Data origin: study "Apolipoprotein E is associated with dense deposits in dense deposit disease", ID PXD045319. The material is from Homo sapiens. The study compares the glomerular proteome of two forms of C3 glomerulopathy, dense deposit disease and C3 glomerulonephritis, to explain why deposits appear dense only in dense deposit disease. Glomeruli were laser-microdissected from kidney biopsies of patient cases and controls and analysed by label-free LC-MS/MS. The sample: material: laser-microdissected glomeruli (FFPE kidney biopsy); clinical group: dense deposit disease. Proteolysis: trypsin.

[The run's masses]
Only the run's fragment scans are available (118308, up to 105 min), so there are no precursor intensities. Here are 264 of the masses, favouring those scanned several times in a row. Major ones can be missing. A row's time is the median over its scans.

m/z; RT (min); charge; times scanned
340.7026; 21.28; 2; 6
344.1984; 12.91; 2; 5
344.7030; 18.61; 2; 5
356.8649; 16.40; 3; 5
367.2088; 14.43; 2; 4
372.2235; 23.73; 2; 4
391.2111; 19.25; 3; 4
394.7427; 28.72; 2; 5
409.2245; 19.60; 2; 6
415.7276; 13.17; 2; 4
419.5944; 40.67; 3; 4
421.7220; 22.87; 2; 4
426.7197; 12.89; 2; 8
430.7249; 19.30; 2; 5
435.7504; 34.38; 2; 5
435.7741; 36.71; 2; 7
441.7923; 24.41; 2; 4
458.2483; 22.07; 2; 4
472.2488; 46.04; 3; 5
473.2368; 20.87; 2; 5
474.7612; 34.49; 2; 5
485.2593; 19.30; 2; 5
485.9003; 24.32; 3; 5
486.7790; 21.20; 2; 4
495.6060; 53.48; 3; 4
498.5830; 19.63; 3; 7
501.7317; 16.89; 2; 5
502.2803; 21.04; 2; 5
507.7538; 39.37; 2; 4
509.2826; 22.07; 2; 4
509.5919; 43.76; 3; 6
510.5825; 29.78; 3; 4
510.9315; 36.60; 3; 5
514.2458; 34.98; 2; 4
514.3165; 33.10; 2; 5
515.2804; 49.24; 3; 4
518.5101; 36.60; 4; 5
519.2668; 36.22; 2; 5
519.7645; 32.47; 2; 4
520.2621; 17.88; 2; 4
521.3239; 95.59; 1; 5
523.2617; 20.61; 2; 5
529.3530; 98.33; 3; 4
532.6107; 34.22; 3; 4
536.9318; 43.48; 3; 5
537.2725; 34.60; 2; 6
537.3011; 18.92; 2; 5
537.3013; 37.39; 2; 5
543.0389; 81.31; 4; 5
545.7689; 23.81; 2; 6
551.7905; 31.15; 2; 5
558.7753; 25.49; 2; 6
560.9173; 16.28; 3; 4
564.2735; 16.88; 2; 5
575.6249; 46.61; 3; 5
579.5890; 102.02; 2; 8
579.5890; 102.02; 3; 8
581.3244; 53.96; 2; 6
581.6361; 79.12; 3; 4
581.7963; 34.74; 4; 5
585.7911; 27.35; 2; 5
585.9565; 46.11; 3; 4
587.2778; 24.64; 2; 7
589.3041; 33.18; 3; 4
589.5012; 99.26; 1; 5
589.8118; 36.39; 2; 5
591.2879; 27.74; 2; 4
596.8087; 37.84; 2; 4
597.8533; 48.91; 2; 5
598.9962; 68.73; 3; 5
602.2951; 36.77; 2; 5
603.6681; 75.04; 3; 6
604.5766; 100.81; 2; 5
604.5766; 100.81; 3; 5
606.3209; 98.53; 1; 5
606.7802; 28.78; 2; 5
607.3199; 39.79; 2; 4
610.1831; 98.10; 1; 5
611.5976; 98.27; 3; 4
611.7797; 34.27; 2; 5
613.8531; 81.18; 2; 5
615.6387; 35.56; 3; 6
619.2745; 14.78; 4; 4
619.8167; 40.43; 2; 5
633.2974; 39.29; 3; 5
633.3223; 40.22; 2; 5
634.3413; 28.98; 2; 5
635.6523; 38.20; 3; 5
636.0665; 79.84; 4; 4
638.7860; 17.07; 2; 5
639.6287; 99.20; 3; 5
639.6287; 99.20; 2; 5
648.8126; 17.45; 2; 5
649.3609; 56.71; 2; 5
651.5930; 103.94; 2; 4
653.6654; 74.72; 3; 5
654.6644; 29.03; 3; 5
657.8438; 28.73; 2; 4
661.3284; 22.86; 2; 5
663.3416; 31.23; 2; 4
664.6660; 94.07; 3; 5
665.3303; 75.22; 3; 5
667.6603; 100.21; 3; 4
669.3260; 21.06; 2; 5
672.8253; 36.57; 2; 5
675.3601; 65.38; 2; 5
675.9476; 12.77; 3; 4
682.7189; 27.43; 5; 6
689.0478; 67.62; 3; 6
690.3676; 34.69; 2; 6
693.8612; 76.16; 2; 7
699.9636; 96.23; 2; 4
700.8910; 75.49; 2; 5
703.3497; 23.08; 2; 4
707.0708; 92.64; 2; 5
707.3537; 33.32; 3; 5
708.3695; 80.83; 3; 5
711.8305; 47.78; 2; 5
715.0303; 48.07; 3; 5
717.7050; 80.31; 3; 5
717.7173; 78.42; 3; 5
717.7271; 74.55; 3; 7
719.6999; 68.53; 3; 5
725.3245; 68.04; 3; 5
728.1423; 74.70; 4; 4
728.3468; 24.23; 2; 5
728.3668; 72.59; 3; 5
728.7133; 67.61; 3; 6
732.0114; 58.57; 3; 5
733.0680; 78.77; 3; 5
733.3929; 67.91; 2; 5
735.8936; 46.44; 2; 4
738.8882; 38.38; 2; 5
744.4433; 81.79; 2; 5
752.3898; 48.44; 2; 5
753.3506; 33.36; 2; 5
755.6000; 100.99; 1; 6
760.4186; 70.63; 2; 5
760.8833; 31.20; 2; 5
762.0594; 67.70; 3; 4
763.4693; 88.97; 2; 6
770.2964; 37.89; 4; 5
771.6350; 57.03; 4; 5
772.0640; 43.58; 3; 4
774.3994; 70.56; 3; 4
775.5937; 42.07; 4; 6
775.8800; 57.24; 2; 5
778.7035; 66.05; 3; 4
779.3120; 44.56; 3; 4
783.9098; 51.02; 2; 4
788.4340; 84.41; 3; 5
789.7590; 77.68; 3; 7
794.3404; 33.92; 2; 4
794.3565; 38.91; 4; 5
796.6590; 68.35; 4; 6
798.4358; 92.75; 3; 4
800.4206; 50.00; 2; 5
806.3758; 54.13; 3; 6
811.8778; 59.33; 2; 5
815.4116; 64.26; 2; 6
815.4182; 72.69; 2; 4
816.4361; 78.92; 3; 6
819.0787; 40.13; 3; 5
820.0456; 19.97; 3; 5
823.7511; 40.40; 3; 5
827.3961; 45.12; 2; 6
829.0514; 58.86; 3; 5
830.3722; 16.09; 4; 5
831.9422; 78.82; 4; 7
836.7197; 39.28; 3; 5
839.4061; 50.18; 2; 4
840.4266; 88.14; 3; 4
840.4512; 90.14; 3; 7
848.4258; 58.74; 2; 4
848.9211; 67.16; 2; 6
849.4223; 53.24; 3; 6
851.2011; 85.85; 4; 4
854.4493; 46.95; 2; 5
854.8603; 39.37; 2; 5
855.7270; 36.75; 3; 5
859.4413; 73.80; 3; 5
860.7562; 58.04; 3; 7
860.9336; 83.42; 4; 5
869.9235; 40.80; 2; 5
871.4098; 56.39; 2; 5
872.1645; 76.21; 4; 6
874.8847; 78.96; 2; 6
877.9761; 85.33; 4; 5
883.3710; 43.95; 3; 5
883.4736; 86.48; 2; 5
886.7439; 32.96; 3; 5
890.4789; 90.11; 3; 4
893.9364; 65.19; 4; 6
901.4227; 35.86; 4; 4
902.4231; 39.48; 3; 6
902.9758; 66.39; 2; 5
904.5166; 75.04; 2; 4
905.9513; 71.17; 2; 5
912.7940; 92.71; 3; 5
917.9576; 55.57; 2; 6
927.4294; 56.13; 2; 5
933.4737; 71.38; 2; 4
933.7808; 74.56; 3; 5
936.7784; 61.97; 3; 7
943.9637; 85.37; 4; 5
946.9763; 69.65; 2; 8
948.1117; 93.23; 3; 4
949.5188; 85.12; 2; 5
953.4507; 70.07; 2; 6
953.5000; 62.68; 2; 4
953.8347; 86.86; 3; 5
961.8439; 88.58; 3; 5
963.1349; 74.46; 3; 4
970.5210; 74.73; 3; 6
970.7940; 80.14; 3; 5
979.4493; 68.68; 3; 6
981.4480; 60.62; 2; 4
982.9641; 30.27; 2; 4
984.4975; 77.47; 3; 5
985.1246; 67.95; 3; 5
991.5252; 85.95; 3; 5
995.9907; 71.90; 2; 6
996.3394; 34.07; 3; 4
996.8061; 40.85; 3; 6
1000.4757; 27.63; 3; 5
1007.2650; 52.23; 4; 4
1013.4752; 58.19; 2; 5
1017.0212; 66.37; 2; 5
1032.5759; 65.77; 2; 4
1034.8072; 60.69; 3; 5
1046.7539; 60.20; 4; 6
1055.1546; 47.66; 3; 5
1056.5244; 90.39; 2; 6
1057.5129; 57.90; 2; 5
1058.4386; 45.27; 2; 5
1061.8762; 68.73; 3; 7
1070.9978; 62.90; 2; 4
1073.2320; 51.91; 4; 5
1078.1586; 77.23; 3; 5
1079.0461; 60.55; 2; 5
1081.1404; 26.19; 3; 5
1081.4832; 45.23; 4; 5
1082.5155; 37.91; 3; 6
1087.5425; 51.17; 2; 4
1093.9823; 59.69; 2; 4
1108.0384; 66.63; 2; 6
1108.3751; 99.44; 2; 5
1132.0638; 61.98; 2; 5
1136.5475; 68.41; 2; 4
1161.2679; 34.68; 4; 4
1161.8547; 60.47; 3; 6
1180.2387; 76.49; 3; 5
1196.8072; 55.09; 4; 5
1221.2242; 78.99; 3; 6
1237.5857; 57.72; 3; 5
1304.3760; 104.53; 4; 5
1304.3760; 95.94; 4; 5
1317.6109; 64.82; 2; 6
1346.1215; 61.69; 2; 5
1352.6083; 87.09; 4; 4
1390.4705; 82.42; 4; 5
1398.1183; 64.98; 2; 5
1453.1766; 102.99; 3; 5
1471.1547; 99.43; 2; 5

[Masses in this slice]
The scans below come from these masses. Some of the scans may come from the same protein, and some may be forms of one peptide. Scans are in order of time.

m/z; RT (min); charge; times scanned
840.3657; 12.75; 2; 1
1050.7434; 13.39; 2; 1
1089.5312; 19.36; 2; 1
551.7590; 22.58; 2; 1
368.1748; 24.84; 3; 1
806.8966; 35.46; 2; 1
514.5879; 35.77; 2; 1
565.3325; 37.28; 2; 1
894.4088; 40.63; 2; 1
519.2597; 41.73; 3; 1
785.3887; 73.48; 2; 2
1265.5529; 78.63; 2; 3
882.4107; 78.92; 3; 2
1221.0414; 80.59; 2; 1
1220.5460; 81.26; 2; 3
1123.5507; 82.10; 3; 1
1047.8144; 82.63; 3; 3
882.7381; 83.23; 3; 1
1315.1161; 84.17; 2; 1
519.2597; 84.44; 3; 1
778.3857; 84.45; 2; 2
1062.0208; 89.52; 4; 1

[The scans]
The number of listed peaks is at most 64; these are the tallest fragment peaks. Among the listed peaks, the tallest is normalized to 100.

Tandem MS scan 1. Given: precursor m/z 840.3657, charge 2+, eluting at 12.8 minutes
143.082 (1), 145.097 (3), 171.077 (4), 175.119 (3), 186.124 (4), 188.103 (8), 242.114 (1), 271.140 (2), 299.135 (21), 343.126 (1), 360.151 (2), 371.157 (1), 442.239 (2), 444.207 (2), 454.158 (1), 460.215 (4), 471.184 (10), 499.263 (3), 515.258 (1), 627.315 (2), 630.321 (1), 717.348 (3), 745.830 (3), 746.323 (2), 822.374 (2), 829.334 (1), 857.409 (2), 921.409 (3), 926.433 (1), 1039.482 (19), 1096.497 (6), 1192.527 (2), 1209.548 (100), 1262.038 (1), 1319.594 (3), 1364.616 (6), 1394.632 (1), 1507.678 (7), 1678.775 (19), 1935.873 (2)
Annotation:
int. P[+15.9949]G-CO	143.082
int. P[+15.9949]G	171.077
y_1	175.119
int. QP[+15.9949]	242.114
int. P[+15.9949]GQ	299.135
b_4	343.126
y_4	442.239
b_5-NH3	454.158
b_5	471.184
y_5	499.263
y_6	627.315
y_15-NH3++	745.830
y_9	926.433
y_10	1039.482
y_11	1096.497
y_12-NH3	1192.527
y_12	1209.548
y_13-H2O	1319.594
y_14	1394.632
y_15	1507.678
Likeliest peptide: GDP[+15.9949]GQP[+15.9949]GP[+15.9949]P[+15.9949]GEQGPP[+15.9949]GR (0.70)

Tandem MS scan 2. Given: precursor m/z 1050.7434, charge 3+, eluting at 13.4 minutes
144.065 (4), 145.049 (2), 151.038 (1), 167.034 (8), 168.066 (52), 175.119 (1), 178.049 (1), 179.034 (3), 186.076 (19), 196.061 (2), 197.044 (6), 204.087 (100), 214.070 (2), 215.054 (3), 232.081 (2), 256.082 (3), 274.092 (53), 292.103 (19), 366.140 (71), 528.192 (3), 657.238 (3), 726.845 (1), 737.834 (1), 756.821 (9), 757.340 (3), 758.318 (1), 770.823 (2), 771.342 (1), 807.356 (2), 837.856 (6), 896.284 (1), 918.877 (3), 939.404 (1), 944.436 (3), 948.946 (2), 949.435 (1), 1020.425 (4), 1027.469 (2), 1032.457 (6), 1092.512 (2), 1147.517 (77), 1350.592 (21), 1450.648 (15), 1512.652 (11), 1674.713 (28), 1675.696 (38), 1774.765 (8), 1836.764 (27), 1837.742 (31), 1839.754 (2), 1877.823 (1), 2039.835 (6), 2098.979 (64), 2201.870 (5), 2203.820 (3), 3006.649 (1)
Annotation: none made
Likeliest peptide: no confident match

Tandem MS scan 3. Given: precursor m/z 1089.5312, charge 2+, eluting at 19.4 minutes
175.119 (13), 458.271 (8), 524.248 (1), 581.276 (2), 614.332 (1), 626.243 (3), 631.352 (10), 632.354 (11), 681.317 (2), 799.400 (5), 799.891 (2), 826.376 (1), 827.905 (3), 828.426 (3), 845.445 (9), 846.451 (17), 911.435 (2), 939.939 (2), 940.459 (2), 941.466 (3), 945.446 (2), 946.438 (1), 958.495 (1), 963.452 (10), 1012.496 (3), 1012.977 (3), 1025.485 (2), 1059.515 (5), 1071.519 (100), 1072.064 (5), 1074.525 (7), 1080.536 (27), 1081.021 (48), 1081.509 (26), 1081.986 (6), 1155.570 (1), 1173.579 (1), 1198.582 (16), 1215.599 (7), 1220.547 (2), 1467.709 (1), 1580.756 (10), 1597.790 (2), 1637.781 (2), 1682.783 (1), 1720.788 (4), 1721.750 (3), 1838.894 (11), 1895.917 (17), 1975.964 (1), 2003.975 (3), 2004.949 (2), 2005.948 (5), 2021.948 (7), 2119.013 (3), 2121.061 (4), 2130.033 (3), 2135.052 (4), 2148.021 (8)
Annotation:
y_1	175.119
y_4	458.271
b_6	524.248
b_7	581.276
y_16++	799.400
y_17++	827.905
y_8-NH3	828.426
y_8	845.445
y_19-NH3++	911.435
y_20-NH3++	939.939
y_9-NH3	941.466
b_11-H2O	945.446
b_11-NH3	946.438
y_9	958.495
b_11	963.452
y_21++	1012.496
precursor-H2O++	1080.536
precursor-NH3++	1081.021
y_12-NH3	1198.582
y_12	1215.599
b_14	1220.547
y_15-NH3	1467.709
y_16-NH3	1580.756
y_16	1597.790
y_17-NH3	1637.781
b_19	1720.788
y_19	1838.894
y_20	1895.917
b_22	2003.975
y_21-H2O	2005.948
y_22	2121.061
Likeliest peptide: GPQGPSGP[+15.9949]P[+15.9949]GVP[+15.9949]GSP[+15.9949]GSSRP[+15.9949]GLR (0.75)

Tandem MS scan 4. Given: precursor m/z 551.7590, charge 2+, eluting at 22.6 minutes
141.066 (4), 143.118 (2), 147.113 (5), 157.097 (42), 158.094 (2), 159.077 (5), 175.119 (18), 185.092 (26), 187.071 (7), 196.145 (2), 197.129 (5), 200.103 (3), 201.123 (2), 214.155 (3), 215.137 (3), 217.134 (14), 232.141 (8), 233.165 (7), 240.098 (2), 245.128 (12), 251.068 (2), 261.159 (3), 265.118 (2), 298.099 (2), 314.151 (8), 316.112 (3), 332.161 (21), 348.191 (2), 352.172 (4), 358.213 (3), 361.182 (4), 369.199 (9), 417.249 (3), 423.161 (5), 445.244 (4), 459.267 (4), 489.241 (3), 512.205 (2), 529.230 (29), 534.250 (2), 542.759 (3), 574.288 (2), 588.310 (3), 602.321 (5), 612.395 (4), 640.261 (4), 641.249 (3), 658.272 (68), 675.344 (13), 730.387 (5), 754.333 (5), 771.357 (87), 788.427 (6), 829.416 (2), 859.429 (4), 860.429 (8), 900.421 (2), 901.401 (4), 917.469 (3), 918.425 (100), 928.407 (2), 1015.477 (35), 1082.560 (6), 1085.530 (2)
Annotation:
a_2	157.097
y_1-NH3	158.094
y_1	175.119
b_2	185.092
int. PF-CO	217.134
y_2	232.141
int. FL-CO	233.165
int. PF	245.128
int. FL	261.159
y_4++	265.118
int. C[+57.0215]H	298.099
b_3-H2O	314.151
b_3	332.161
y_3-NH3	352.172
int. PFL	358.213
y_3	369.199
a_4	417.249
b_4	445.244
y_4-NH3	512.205
y_4	529.230
precursor-H2O++	542.759
b_5	574.288
y_5-H2O	640.261
y_5-NH3	641.249
y_5	658.272
y_6-NH3	754.333
y_6	771.357
y_7-H2O	900.421
y_7-NH3	901.401
y_7	918.425
b_8	928.407
y_8	1015.477
Likeliest peptide: SPFLEC[+57.0215]HGR (0.99)

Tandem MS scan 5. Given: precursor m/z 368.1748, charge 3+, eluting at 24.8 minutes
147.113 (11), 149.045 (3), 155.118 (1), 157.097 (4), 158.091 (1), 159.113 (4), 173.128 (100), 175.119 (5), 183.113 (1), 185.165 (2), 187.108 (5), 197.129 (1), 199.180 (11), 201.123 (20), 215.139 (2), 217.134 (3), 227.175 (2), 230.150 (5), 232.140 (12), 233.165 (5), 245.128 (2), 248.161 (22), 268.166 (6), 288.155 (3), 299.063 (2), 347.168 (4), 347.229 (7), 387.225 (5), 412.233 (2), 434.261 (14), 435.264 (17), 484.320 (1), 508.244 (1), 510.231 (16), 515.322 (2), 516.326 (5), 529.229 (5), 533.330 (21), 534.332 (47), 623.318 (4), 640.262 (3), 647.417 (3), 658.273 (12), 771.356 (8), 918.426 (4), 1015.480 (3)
The same neutral mass as scan 4, at another charge, but 2 min later. Shared peaks include scan 4's y_1, y_2, y_4, y_5, y_6, y_7 and y_8.
Annotation:
a_2	157.097
y_1-NH3	158.091
y_1	175.119
y_2	232.140
y_8++	508.244
y_4	529.229
y_5-H2O	640.262
y_5	658.273
y_6	771.356
y_7	918.426
y_8	1015.480
Likeliest peptide: SPFLEC[+57.0215]HGR (0.90)

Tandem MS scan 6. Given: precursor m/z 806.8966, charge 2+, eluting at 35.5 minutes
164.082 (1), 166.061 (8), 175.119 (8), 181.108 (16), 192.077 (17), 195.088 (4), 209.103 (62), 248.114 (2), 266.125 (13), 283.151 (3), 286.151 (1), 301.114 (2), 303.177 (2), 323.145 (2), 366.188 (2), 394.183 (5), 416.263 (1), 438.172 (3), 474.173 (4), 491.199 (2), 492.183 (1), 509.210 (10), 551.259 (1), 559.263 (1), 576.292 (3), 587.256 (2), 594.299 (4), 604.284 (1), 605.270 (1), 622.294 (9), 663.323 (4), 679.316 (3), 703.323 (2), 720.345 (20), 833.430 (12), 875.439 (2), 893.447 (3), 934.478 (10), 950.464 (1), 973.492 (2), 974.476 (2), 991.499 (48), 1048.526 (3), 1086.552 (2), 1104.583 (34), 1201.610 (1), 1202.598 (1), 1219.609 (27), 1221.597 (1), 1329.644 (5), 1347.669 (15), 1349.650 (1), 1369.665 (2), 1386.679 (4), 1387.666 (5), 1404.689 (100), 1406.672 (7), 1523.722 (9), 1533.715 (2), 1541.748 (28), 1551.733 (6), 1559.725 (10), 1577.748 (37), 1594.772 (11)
Annotation:
y_1	175.119
a_2	181.108
int. HG	195.088
b_2	209.103
b_3-H2O	248.114
b_3	266.125
y_2-NH3	286.151
int. GQD	301.114
y_2	303.177
int. HGQ	323.145
a_4	366.188
b_4	394.183
y_3	416.263
int. HGQD	438.172
b_5-H2O	491.199
b_5-NH3	492.183
b_5	509.210
y_4-NH3	559.263
y_4	576.292
a_6	594.299
b_6-H2O	604.284
b_6-NH3	605.270
b_6	622.294
y_5	663.323
b_7	679.316
y_6-NH3	703.323
y_6	720.345
y_7	833.430
b_9-H2O	875.439
b_9	893.447
y_8	934.478
b_10	950.464
y_9-H2O	973.492
y_9-NH3	974.476
y_9	991.499
y_10	1104.583
y_11-H2O	1201.610
y_11	1219.609
y_12	1347.669
y_13-H2O	1386.679
y_13-NH3	1387.666
y_13	1404.689
y_14	1541.748
Likeliest peptide: AHGQDLGTLGSC[+57.0215]LQR (0.99)

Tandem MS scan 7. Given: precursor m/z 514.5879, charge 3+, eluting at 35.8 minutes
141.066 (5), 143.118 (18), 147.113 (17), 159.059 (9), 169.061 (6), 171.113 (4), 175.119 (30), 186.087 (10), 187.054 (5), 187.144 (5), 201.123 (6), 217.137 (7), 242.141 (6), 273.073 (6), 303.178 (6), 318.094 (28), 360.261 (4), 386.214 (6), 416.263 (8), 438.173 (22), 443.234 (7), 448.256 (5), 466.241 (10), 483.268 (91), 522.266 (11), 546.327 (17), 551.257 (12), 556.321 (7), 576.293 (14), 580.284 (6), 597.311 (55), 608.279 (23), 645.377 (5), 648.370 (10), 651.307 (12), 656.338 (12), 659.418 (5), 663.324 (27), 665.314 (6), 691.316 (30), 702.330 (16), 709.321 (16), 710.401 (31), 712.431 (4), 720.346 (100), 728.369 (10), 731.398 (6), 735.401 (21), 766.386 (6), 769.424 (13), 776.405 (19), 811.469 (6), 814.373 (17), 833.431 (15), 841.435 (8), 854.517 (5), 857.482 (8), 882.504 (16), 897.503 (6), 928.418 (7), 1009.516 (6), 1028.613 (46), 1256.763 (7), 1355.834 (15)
Against scan 6, this peptide measures about 71.04 Da lighter. Recurring here: that scan's y_1, y_2, y_3, y_4, y_5, y_6 and y_7. Moved by the same mass: that scan's b_5 to 438.173 (b_4 here), b_6 to 551.257 (b_5 here), b_7 to 608.279 (b_6 here).
Annotation:
y_1	175.119
y_2	303.178
y_3	416.263
b_4	438.173
b_5	551.257
y_4	576.293
a_6	580.284
b_6	608.279
y_5	663.324
b_7-H2O	691.316
y_6-H2O	702.330
b_7	709.321
y_6	720.346
y_7	833.431
Likeliest peptide: HGQDLGTLGSC[+57.0215]LQR (0.99)

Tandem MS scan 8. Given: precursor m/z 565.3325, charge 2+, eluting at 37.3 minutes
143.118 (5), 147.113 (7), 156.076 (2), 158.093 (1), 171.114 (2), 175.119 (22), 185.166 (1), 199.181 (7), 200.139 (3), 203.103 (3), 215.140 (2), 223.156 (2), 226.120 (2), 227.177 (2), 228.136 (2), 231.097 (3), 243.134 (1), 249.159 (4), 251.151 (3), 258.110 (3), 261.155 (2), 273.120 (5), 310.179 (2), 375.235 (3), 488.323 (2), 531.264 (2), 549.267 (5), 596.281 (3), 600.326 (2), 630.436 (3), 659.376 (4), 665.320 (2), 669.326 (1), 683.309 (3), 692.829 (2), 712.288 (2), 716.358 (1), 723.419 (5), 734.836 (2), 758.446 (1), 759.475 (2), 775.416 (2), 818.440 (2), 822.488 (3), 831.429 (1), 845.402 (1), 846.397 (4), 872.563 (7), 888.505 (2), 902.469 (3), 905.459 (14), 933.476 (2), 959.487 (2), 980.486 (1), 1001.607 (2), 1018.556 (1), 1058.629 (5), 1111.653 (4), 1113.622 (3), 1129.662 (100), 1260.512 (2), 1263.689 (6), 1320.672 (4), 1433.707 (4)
Annotation:
y_1-NH3	158.093
y_1	175.119
b_3	258.110
y_3	375.235
y_4	488.323
y_5	630.436
y_6	759.475
y_7	872.563
y_8	1001.607
y_9	1058.629
precursor	1129.662
Likeliest peptide: AGELEK[+14.0157]IISR (0.90)

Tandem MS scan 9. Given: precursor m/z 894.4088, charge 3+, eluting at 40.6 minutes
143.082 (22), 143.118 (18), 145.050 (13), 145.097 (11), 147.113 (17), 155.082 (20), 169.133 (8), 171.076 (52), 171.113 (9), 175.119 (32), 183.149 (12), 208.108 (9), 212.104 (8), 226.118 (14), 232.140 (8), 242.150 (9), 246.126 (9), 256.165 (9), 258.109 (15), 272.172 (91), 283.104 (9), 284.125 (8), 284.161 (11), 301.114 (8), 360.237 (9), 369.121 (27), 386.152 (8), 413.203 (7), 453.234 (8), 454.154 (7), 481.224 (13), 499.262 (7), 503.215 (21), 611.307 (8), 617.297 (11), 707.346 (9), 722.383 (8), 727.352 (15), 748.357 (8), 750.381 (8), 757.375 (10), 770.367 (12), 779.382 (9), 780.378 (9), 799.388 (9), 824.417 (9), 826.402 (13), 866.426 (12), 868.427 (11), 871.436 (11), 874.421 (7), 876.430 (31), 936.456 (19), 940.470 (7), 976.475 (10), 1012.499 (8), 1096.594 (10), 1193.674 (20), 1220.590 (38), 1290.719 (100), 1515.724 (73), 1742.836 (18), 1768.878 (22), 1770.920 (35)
Annotation:
y_1	147.113
b_3	284.125
y_9	871.436
Likeliest peptide: GEPGYSEGTRPGPPGPTGDPGLPGDMGK with an M+1 precursor (0.40) / MLHTGERPFPC[+57.0215]TEC[+57.0215]EKRFTER (0.20)
Another sequence also explains some of the peaks.

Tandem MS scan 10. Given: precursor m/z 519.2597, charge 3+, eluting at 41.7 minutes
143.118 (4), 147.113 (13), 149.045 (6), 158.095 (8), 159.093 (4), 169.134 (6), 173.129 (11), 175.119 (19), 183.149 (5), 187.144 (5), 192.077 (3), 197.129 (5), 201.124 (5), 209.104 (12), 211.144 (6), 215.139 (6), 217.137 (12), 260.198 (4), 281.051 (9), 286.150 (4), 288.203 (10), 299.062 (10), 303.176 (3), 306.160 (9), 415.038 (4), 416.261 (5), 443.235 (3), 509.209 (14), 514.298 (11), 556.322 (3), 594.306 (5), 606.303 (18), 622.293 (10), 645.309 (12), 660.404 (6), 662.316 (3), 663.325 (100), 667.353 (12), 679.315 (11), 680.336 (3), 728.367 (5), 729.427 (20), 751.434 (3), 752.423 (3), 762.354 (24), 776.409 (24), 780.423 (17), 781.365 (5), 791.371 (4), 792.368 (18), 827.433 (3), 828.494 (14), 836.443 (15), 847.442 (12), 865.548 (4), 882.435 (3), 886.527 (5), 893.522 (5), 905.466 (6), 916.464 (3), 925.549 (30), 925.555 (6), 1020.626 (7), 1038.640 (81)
Compared with scan 6, the neutral mass is about 57.02 Da lighter. Shared peaks include that scan's b_2, b_5, b_6, b_7, y_1, y_2 and y_3. Shifted by that mass: scan 6's y_5 to 606.303, y_6 to 663.325, y_7 to 776.409.
Annotation:
y_1	175.119
b_2	209.104
y_2-NH3	286.150
y_2	303.176
y_3	416.261
b_5	509.209
y_5	606.303
b_6	622.293
y_6-H2O	645.309
y_6	663.325
b_7	679.315
b_8-H2O	762.354
y_7	776.409
y_9-H2O	916.464
Likeliest peptide: AHGQDLGTLGSCLQR (0.99)

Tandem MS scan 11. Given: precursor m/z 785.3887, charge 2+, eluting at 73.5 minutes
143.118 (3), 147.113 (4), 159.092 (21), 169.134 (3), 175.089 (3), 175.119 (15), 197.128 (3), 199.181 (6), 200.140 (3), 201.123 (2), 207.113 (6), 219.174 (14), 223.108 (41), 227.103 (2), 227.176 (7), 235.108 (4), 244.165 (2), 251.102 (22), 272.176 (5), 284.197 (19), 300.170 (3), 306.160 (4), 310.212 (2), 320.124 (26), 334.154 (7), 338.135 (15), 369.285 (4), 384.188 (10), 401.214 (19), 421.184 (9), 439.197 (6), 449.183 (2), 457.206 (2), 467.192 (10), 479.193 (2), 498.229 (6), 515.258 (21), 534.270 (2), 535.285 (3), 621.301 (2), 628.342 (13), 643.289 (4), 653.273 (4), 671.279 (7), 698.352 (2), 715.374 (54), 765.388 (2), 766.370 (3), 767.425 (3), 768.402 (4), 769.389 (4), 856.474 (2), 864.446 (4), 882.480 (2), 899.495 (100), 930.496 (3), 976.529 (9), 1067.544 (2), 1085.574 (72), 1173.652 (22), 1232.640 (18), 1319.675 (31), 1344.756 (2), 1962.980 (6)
Annotation:
Imm-W	159.092
y_1	175.119
int. SL	201.123
int. SF-CO	207.113
a_2	223.108
int. PE	227.103
int. SF	235.108
b_2	251.102
int. WL-CO	272.176
int. WL	300.170
int. FW-CO	306.160
b_3-H2O	320.124
int. FW	334.154
b_3	338.135
y_3-NH3	384.188
y_3	401.214
b_4-H2O	467.192
y_4-NH3	498.229
y_4	515.258
int. SFWL	534.270
y_5	628.342
a_5	643.289
b_5-H2O	653.273
b_5	671.279
y_6-NH3	698.352
y_6	715.374
y_7-H2O	768.402
y_7-NH3	769.389
y_8	899.495
y_9	1085.574
y_10	1232.640
y_11	1319.675
Likeliest peptide: SYSFWLASLNPER (0.99)

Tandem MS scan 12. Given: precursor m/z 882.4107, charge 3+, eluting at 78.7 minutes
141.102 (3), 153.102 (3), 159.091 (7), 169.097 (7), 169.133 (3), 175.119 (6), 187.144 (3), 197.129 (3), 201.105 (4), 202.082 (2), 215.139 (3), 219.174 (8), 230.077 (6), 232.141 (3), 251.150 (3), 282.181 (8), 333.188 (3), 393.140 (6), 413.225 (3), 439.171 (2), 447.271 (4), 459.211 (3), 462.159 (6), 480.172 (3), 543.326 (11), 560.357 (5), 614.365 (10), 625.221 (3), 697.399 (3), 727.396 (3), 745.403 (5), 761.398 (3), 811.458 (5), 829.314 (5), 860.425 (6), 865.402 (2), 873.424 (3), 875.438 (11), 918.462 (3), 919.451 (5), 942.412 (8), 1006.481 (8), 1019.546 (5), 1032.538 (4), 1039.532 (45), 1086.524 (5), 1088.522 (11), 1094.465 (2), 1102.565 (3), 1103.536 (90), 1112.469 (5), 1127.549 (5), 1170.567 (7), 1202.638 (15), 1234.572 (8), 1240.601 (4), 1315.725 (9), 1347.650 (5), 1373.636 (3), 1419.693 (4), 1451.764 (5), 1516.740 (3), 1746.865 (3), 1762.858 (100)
Annotation:
Imm-W	159.091
y_1	175.119
a_2	202.082
b_2	230.077
y_2	232.141
int. PAL	282.181
y_3	333.188
b_3	393.140
int. PALM	413.225
b_4-H2O	462.159
b_4	480.172
y_5	543.326
y_6	614.365
b_5-H2O	625.221
y_7-CH4SO	697.399
y_7	761.398
b_6	829.314
y_8	875.438
y_9	1006.481
y_10-CH4SO	1039.532
y_10	1103.536
b_9-H2O	1112.469
y_11	1234.572
y_12	1347.650
Likeliest peptide: NDYSYWLSTPALMPMNM[+15.9949]APITGR (0.98)

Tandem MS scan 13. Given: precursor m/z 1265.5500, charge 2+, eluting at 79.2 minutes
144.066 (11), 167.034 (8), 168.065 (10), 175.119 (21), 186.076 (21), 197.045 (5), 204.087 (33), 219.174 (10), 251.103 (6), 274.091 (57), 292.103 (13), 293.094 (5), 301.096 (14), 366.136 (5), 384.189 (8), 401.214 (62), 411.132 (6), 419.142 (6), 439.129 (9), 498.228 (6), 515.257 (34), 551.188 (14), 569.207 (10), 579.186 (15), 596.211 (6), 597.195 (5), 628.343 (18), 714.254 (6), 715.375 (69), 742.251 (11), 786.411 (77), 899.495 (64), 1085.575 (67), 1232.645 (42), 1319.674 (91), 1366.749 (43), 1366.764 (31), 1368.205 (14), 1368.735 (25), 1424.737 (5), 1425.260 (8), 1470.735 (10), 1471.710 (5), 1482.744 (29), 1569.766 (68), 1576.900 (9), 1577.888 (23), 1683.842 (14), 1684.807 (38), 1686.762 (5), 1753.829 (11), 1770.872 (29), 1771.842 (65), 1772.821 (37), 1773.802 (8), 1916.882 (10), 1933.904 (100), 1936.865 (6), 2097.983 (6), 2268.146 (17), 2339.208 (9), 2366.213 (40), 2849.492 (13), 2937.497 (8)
Compared with scan 11, this peptide measures about 960.32 Da heavier. Recurring here: that scan's y_3, y_4, y_5, y_6, y_8, y_9, y_10 and y_11.
Annotation:
y_1	175.119
int. YS	251.103
b_3-H2O	301.096
y_3-NH3	384.189
y_3	401.214
y_4-NH3	498.228
y_4	515.257
b_5-NH3	579.186
b_5	596.211
y_5	628.343
y_6	715.375
b_6-NH3	742.251
y_7	786.411
y_8	899.495
y_9	1085.575
y_10	1232.645
y_11	1319.674
y_12	1482.744
y_13	1569.766
y_14	1684.807
y_15-H2O	1753.829
y_15	1771.842
y_16-H2O	1916.882
Likeliest peptide: GTC[+57.0215]NYYSN[+0.9840]SYSFWLASLNPER (0.85) / GTC[+57.0215]N[+0.9840]YYSNSYSFWLASLNPER (0.15)
The site of the modification is ambiguous.

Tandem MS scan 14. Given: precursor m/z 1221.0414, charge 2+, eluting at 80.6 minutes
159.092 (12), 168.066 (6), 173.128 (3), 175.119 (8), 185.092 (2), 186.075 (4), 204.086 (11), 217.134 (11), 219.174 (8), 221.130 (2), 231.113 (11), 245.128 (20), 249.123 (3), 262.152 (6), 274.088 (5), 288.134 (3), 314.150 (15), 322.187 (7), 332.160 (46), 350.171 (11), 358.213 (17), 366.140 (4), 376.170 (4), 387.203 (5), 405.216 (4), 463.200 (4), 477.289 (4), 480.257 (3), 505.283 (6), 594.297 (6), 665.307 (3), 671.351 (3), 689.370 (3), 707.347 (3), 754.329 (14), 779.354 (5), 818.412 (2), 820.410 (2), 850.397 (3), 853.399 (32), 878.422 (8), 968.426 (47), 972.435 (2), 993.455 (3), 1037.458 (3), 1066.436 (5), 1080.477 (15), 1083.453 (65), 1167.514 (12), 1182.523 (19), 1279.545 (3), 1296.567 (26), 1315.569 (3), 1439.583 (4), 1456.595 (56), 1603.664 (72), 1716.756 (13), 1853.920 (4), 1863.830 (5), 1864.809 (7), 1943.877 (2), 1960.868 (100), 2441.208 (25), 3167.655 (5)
Annotation:
y_1	175.119
int. PF-CO	217.134
a_2	221.130
b_2-H2O	231.113
int. PF	245.128
b_2	249.123
y_2	262.152
b_3-H2O	332.160
b_3	350.171
int. PFL	358.213
int. MPF	376.170
b_4-H2O	463.200
y_4	480.257
int. PFLF	505.283
y_5	594.297
y_6	754.329
int. PFLFC[+57.0215]N	779.354
b_7-H2O	820.410
y_7	853.399
y_8	968.426
y_17-H2O++	1037.458
y_9-NH3	1066.436
y_9	1083.453
y_10	1182.523
y_11-NH3	1279.545
y_11	1296.567
y_12	1456.595
y_13	1603.664
y_14	1716.756
y_15	1863.830
y_16	1960.868
Likeliest peptide: FTTMPFLFC[+57.0215]NVN[+0.9840]DVC[+57.0215]NFASR (0.99)

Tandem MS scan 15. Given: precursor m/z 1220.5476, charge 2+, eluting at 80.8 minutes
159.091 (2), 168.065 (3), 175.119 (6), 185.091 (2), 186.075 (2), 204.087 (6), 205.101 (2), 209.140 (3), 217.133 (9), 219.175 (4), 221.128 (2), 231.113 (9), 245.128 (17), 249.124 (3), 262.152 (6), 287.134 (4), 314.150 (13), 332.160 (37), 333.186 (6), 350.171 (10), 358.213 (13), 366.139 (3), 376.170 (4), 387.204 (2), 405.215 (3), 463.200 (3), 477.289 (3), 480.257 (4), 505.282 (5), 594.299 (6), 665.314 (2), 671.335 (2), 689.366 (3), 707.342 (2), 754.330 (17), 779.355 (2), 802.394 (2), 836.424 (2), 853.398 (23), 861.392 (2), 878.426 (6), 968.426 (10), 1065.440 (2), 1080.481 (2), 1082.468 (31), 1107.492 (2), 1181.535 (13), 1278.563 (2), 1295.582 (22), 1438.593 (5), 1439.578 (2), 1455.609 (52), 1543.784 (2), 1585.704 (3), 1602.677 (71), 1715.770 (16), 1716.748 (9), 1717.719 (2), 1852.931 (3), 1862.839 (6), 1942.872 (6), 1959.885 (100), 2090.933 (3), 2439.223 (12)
Relative to scan 14, this peptide measures about 0.99 Da lighter. Shared peaks include that scan's b_3, y_1, y_2, y_4, y_5, y_6, y_7 and y_8. Moved by the same mass: that scan's y_9 to 1082.468, y_10 to 1181.535, y_11 to 1295.582, y_12 to 1455.609, y_13 to 1602.677.
Annotation:
y_1	175.119
int. PF-CO	217.133
a_2	221.128
b_2-H2O	231.113
int. PF	245.128
b_2	249.124
y_2	262.152
b_3-H2O	332.160
y_3	333.186
b_3	350.171
int. PFL	358.213
int. MPF	376.170
b_4-H2O	463.200
y_4	480.257
int. PFLF	505.282
y_5	594.299
int. PFLFC[+57.0215]	665.314
y_6	754.330
int. PFLFC[+57.0215]N	779.355
y_7	853.398
y_8	968.426
y_9-NH3	1065.440
y_9	1082.468
y_10	1181.535
y_11-NH3	1278.563
y_11	1295.582
y_12-NH3	1438.593
y_12	1455.609
y_13	1602.677
y_14	1715.770
y_15	1862.839
y_16-NH3	1942.872
y_16	1959.885
y_17	2090.933
Likeliest peptide: FTTMPFLFC[+57.0215]NVNDVC[+57.0215]NFASR (0.99)

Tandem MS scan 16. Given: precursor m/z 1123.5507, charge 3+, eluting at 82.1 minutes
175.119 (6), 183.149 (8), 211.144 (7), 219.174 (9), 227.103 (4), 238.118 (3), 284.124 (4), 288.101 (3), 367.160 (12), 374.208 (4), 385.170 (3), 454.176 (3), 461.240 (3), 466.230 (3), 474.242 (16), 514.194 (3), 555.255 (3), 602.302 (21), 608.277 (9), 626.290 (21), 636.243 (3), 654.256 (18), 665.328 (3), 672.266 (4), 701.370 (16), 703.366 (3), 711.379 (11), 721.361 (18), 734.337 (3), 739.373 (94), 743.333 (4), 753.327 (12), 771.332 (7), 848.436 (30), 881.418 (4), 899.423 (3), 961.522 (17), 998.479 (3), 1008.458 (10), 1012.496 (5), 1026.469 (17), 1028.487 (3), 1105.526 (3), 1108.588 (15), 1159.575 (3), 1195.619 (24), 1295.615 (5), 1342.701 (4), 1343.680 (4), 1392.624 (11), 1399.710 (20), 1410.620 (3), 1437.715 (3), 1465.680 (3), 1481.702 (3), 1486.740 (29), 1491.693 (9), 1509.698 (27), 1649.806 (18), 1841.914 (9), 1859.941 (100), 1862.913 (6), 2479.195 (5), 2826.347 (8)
Annotation:
y_1	175.119
int. IP-CO	183.149
int. IP	211.144
int. PE	227.103
int. PEG	284.124
int. PSC	288.101
int. PLY	374.208
int. PEGT	385.170
int. PLYS	461.240
y_4	474.242
int. PSCPE	514.194
b_5	555.255
y_5	602.302
b_6-H2O	608.277
b_6	626.290
int. PLYSGF	665.328
y_6	701.370
a_7	711.379
b_7-H2O	721.361
b_7	739.373
y_7	848.436
y_8	961.522
a_10	998.479
b_10-H2O	1008.458
b_10	1026.469
y_9	1108.588
y_10	1195.619
y_11	1342.701
b_14-H2O	1392.624
y_12	1399.710
b_14	1410.620
a_15	1481.702
y_13	1486.740
b_15-H2O	1491.693
b_15	1509.698
y_14	1649.806
y_16	1859.941
Likeliest peptide: HSQTTAIPSCPEGTVPLYSGFSFLFVQGNQR (0.99)

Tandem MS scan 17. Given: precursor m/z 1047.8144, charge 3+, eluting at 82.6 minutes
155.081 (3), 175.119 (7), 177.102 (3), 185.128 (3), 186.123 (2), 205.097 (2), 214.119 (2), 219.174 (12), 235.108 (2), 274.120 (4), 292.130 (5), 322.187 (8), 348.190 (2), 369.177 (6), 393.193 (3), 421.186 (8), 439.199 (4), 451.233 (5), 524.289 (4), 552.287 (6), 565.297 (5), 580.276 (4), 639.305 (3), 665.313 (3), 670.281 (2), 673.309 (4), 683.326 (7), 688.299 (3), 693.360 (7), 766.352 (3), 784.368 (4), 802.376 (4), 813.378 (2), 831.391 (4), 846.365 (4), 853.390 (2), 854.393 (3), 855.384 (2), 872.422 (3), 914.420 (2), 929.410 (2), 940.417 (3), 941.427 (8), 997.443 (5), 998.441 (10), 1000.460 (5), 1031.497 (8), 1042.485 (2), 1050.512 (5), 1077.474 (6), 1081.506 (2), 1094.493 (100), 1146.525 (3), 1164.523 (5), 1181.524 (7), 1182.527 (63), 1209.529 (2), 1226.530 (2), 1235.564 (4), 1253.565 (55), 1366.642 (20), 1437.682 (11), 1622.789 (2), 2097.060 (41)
Annotation:
int. PG	155.081
y_1	175.119
a_2	177.102
int. AL	185.128
b_2	205.097
int. FS	235.108
b_3-H2O	274.120
b_3	292.130
y_2	322.187
int. SFI	348.190
b_4-H2O	421.186
b_4	439.199
y_3	451.233
a_5	524.289
b_5	552.287
y_4	580.276
b_6-H2O	665.313
b_6	683.326
y_5	693.360
y_15-H2O++	802.376
y_6	853.390
y_7	940.417
y_8	997.443
y_19++	998.441
b_9-H2O	1000.460
y_9-NH3	1077.474
y_9	1094.493
b_11	1146.525
y_10	1181.524
Likeliest peptide: GFSFIMFTSAGSEGTGQALASPGSC[+57.0215]LEEFR (0.98)

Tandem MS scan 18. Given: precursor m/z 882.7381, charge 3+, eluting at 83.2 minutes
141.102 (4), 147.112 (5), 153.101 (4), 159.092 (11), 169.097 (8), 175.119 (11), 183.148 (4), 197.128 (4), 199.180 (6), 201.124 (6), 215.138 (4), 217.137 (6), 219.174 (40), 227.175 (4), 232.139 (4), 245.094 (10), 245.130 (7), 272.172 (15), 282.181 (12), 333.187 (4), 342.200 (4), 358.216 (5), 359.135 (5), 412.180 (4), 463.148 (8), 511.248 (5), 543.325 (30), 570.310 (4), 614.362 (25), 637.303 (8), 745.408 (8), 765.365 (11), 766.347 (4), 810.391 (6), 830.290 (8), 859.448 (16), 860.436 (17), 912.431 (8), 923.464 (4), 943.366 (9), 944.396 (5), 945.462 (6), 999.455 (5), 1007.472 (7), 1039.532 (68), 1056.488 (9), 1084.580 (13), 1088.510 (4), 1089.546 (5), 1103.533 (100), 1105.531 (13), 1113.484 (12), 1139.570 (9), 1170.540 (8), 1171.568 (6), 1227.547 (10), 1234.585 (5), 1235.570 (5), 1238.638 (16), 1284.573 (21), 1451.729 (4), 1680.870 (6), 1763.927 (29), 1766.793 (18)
Compared with scan 12, this peptide measures about 0.98 Da heavier. Recurring here: scan 12's y_1, y_2, y_3, y_5, y_6, y_10 and y_11. Shifted by that mass: scan 12's b_6 to 830.290.
Annotation:
Imm-W	159.092
y_1	175.119
y_2	232.139
int. PAL	282.181
y_3	333.187
b_4-H2O	463.148
y_5	543.325
y_6	614.362
y_7	745.408
b_6	830.290
y_8	859.448
b_7	943.366
y_10-CH4SO	1039.532
y_10	1103.533
y_11	1234.585
Likeliest peptide: N[+0.9840]DYSYWLSTPALMPM[+15.9949]NMAPITGR (0.60) / N[+0.9840]DYSYWLSTPALMP[+15.9949]MNMAPITGR (0.35)
The site of the modification is ambiguous.

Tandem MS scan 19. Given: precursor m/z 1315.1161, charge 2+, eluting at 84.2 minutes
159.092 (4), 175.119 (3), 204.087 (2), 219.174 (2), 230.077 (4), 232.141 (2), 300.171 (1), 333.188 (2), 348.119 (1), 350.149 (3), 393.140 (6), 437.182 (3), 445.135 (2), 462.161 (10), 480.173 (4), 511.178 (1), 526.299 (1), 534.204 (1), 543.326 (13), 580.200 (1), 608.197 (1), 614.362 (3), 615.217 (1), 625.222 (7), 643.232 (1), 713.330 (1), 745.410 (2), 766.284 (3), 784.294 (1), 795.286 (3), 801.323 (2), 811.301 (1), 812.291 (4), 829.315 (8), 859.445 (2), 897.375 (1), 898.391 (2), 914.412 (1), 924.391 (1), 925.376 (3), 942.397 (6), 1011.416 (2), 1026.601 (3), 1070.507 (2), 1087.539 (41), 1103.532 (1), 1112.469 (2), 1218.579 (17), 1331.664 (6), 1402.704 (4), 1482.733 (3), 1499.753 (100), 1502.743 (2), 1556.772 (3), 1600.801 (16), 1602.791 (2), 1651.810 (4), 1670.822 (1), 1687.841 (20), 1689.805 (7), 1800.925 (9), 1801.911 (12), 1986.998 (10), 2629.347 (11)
Against scan 12, this peptide measures about 15.99 Da lighter. Recurring here: that scan's b_3, b_4, b_6, y_1, y_2, y_3, y_5 and y_6. Shifted by that mass: scan 12's y_7 to 745.410, y_8 to 859.445, y_10 to 1087.539, y_11 to 1218.579, y_12 to 1331.664.
Annotation:
Imm-W	159.092
y_1	175.119
b_2	230.077
y_2	232.141
int. WL	300.171
y_3	333.188
int. YW	350.149
b_3	393.140
int. SYW	437.182
b_4-H2O	462.161
b_4	480.173
y_5-NH3	526.299
y_5	543.326
y_6	614.362
b_5-H2O	625.222
b_5	643.232
y_7	745.410
a_6	801.323
b_6-H2O	811.301
b_6-NH3	812.291
b_6	829.315
y_8	859.445
b_7-H2O	924.391
b_7-NH3	925.376
b_7	942.397
b_8-H2O	1011.416
y_10-NH3	1070.507
y_10	1087.539
b_9-H2O	1112.469
y_11	1218.579
y_12	1331.664
y_13	1402.704
y_14-NH3	1482.733
y_14	1499.753
y_15	1600.801
y_16-NH3	1670.822
y_16	1687.841
y_17	1800.925
y_18	1986.998
Likeliest peptide: NDYSYWLSTPALMPMNMAPITGR (0.99)

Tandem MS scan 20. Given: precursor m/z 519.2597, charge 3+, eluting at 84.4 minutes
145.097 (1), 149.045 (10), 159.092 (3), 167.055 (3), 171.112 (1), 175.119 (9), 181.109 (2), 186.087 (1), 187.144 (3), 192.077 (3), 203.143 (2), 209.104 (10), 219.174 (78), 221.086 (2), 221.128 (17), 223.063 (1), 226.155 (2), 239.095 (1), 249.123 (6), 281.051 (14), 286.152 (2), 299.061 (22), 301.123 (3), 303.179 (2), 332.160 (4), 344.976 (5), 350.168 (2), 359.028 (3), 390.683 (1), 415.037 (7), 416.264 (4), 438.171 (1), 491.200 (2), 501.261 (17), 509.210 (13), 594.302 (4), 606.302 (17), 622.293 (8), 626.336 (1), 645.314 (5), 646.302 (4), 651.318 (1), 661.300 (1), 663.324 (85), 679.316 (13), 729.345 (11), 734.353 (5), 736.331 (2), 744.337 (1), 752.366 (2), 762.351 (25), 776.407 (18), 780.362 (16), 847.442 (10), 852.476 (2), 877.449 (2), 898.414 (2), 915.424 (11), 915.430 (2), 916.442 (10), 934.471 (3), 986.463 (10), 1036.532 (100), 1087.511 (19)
The same precursor as scan 10, but 43 min later. Shared peaks include that scan's b_6, b_7, y_1, y_2, y_3, y_5, y_6 and y_7.
Annotation:
y_1	175.119
a_2	181.109
b_2	209.104
y_2-NH3	286.152
y_2	303.179
b_8++	390.683
y_3	416.264
int. HGQD	438.171
b_5-H2O	491.200
y_4-H2O	501.261
b_5	509.210
a_6	594.302
y_5	606.302
b_6	622.293
y_6-H2O	645.314
y_6-NH3	646.302
a_7	651.318
b_7-H2O	661.300
y_6	663.324
b_7	679.316
y_14-NH3++	734.353
a_8	752.366
b_8-H2O	762.351
y_7	776.407
b_8	780.362
y_8	877.449
y_9	934.471
Likeliest peptide: AHGQDLGTLGSCLQR (0.99)

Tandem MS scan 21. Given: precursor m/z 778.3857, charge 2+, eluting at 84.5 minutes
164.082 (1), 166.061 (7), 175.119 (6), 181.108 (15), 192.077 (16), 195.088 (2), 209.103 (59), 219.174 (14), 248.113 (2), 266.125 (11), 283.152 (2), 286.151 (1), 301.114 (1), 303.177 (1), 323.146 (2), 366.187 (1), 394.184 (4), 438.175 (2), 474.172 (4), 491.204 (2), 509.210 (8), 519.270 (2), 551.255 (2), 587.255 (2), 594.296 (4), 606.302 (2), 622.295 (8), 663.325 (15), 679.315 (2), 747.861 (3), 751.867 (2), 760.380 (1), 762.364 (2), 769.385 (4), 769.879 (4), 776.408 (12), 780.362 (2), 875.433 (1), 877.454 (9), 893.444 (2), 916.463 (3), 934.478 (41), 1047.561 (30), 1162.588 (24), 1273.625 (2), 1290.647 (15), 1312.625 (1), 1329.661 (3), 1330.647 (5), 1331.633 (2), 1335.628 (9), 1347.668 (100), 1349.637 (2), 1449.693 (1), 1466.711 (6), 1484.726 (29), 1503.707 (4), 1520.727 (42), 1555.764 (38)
Same neutral mass as scan 10, in a different charge state, but 43 min later. The peaks in common include scan 10's b_5, b_6, b_7, y_1, y_2, y_5, y_6 and y_7.
Annotation:
y_1	175.119
a_2	181.108
int. HG	195.088
b_2	209.103
b_3-H2O	248.113
b_3	266.125
y_2-NH3	286.151
int. GQD	301.114
y_2	303.177
int. HGQ	323.146
a_4	366.187
b_4	394.184
int. HGQD	438.175
b_5-H2O	491.204
b_5	509.210
y_4	519.270
a_6	594.296
y_5	606.302
b_6	622.295
y_6	663.325
b_7	679.315
precursor-H2O++	769.385
precursor-NH3++	769.879
y_7	776.408
b_8	780.362
b_9-H2O	875.433
y_8	877.454
b_9	893.444
y_9-H2O	916.463
y_9	934.478
y_10	1047.561
y_11	1162.588
y_12-NH3	1273.625
y_12	1290.647
y_13-H2O	1329.661
y_13-NH3	1330.647
y_13	1347.668
y_14-H2O	1466.711
y_14	1484.726
precursor	1555.764
Likeliest peptide: AHGQDLGTLGSCLQR (0.99)

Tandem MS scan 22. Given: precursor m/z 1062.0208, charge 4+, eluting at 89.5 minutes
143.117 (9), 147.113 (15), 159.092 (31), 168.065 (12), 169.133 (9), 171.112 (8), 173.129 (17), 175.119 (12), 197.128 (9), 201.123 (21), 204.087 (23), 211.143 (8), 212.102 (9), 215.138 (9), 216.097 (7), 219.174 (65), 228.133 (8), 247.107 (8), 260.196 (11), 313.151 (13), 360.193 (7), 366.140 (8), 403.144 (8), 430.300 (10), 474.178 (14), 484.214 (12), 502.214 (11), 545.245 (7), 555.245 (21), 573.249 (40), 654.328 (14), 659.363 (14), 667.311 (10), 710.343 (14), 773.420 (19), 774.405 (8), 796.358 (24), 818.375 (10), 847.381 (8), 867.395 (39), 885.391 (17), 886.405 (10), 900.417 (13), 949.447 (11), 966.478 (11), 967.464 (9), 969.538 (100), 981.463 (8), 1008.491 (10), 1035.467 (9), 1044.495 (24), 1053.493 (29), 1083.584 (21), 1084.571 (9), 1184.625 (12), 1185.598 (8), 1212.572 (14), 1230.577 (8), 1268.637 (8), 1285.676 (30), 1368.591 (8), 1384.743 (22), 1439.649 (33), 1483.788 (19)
Annotation:
int. AV-CO	143.117
y_1	147.113
Imm-W	159.092
int. PV-CO	169.133
int. AV	171.112
a_2	173.129
int. PV	197.128
b_2	201.123
int. PN	212.102
int. TI	215.138
int. NT	216.097
int. LN	228.133
y_2	260.196
int. PNT	313.151
int. TDAD	403.144
y_4	430.300
b_5	502.214
b_6-H2O	555.245
b_6	573.249
int. PAWEAV	654.328
y_6	659.363
y_7	773.420
b_9-H2O	867.395
b_9	885.391
y_9	969.538
b_11-H2O	1035.467
b_11	1053.493
y_10	1083.584
y_11	1184.625
y_12-NH3	1268.637
y_12	1285.676
b_13	1368.591
y_13	1384.743
b_14	1439.649
y_14	1483.788
Likeliest peptide: VTDADAPNTPAWEAVYTILNDDGGQFVVTTNPVNNDGILK (0.90)

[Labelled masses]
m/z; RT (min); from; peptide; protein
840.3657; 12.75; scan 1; GDP[+15.9949]GQP[+15.9949]GP[+15.9949]P[+15.9949]GEQGPP[+15.9949]GR (uncertain); COL4A3, if the peptide is right
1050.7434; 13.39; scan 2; not assigned; -
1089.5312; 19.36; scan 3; GPQGPSGP[+15.9949]P[+15.9949]GVP[+15.9949]GSP[+15.9949]GSSRP[+15.9949]GLR (uncertain); COL4A3, if the peptide is right
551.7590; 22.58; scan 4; SPFLEC[+57.0215]HGR; COL4A3
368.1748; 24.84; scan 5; SPFLEC[+57.0215]HGR; COL4A3
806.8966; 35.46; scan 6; AHGQDLGTLGSC[+57.0215]LQR; COL4A3
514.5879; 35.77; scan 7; HGQDLGTLGSC[+57.0215]LQR; COL4A3
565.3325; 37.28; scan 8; AGELEK[+14.0157]IISR; COL4A3
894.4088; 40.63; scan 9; GEPGYSEGTRPGPPGPTGDPGLPGDMGK with an M+1 precursor (only a guess); COL4A3, if the peptide is right
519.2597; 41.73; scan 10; AHGQDLGTLGSCLQR; COL4A3
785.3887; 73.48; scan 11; SYSFWLASLNPER; COL4A3
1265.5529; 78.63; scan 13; GTC[+57.0215]NYYSN[+0.9840]SYSFWLASLNPER (site uncertain); COL4A3
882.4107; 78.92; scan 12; NDYSYWLSTPALMPMNM[+15.9949]APITGR; COL4A3
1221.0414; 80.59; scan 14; FTTMPFLFC[+57.0215]NVN[+0.9840]DVC[+57.0215]NFASR; COL4A3
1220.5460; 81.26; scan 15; FTTMPFLFC[+57.0215]NVNDVC[+57.0215]NFASR; COL4A3
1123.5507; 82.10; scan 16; HSQTTAIPSCPEGTVPLYSGFSFLFVQGNQR; COL4A3
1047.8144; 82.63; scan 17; GFSFIMFTSAGSEGTGQALASPGSC[+57.0215]LEEFR; COL4A3
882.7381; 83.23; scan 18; N[+0.9840]DYSYWLSTPALMPM[+15.9949]NMAPITGR (site uncertain); COL4A3
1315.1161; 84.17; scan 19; NDYSYWLSTPALMPMNMAPITGR; COL4A3
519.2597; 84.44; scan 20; AHGQDLGTLGSCLQR; COL4A3
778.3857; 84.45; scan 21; AHGQDLGTLGSCLQR; COL4A3
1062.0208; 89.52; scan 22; VTDADAPNTPAWEAVYTILNDDGGQFVVTTNPVNNDGILK; CDH1

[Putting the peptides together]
- Scans 4, 5, 6, 7, 8, 10, 11, 12, 13, 14, 15, 16, 17, 18, 19, 20 and 21: 10 peptides of Collagen alpha-3(IV) chain (COL4A3, Q01955). These scans cover residues 1451-1539, 1580-1609, 1611-1640 and 1652-1661 of its 1670 residues. Scans 1, 3 and 9 may belong here too.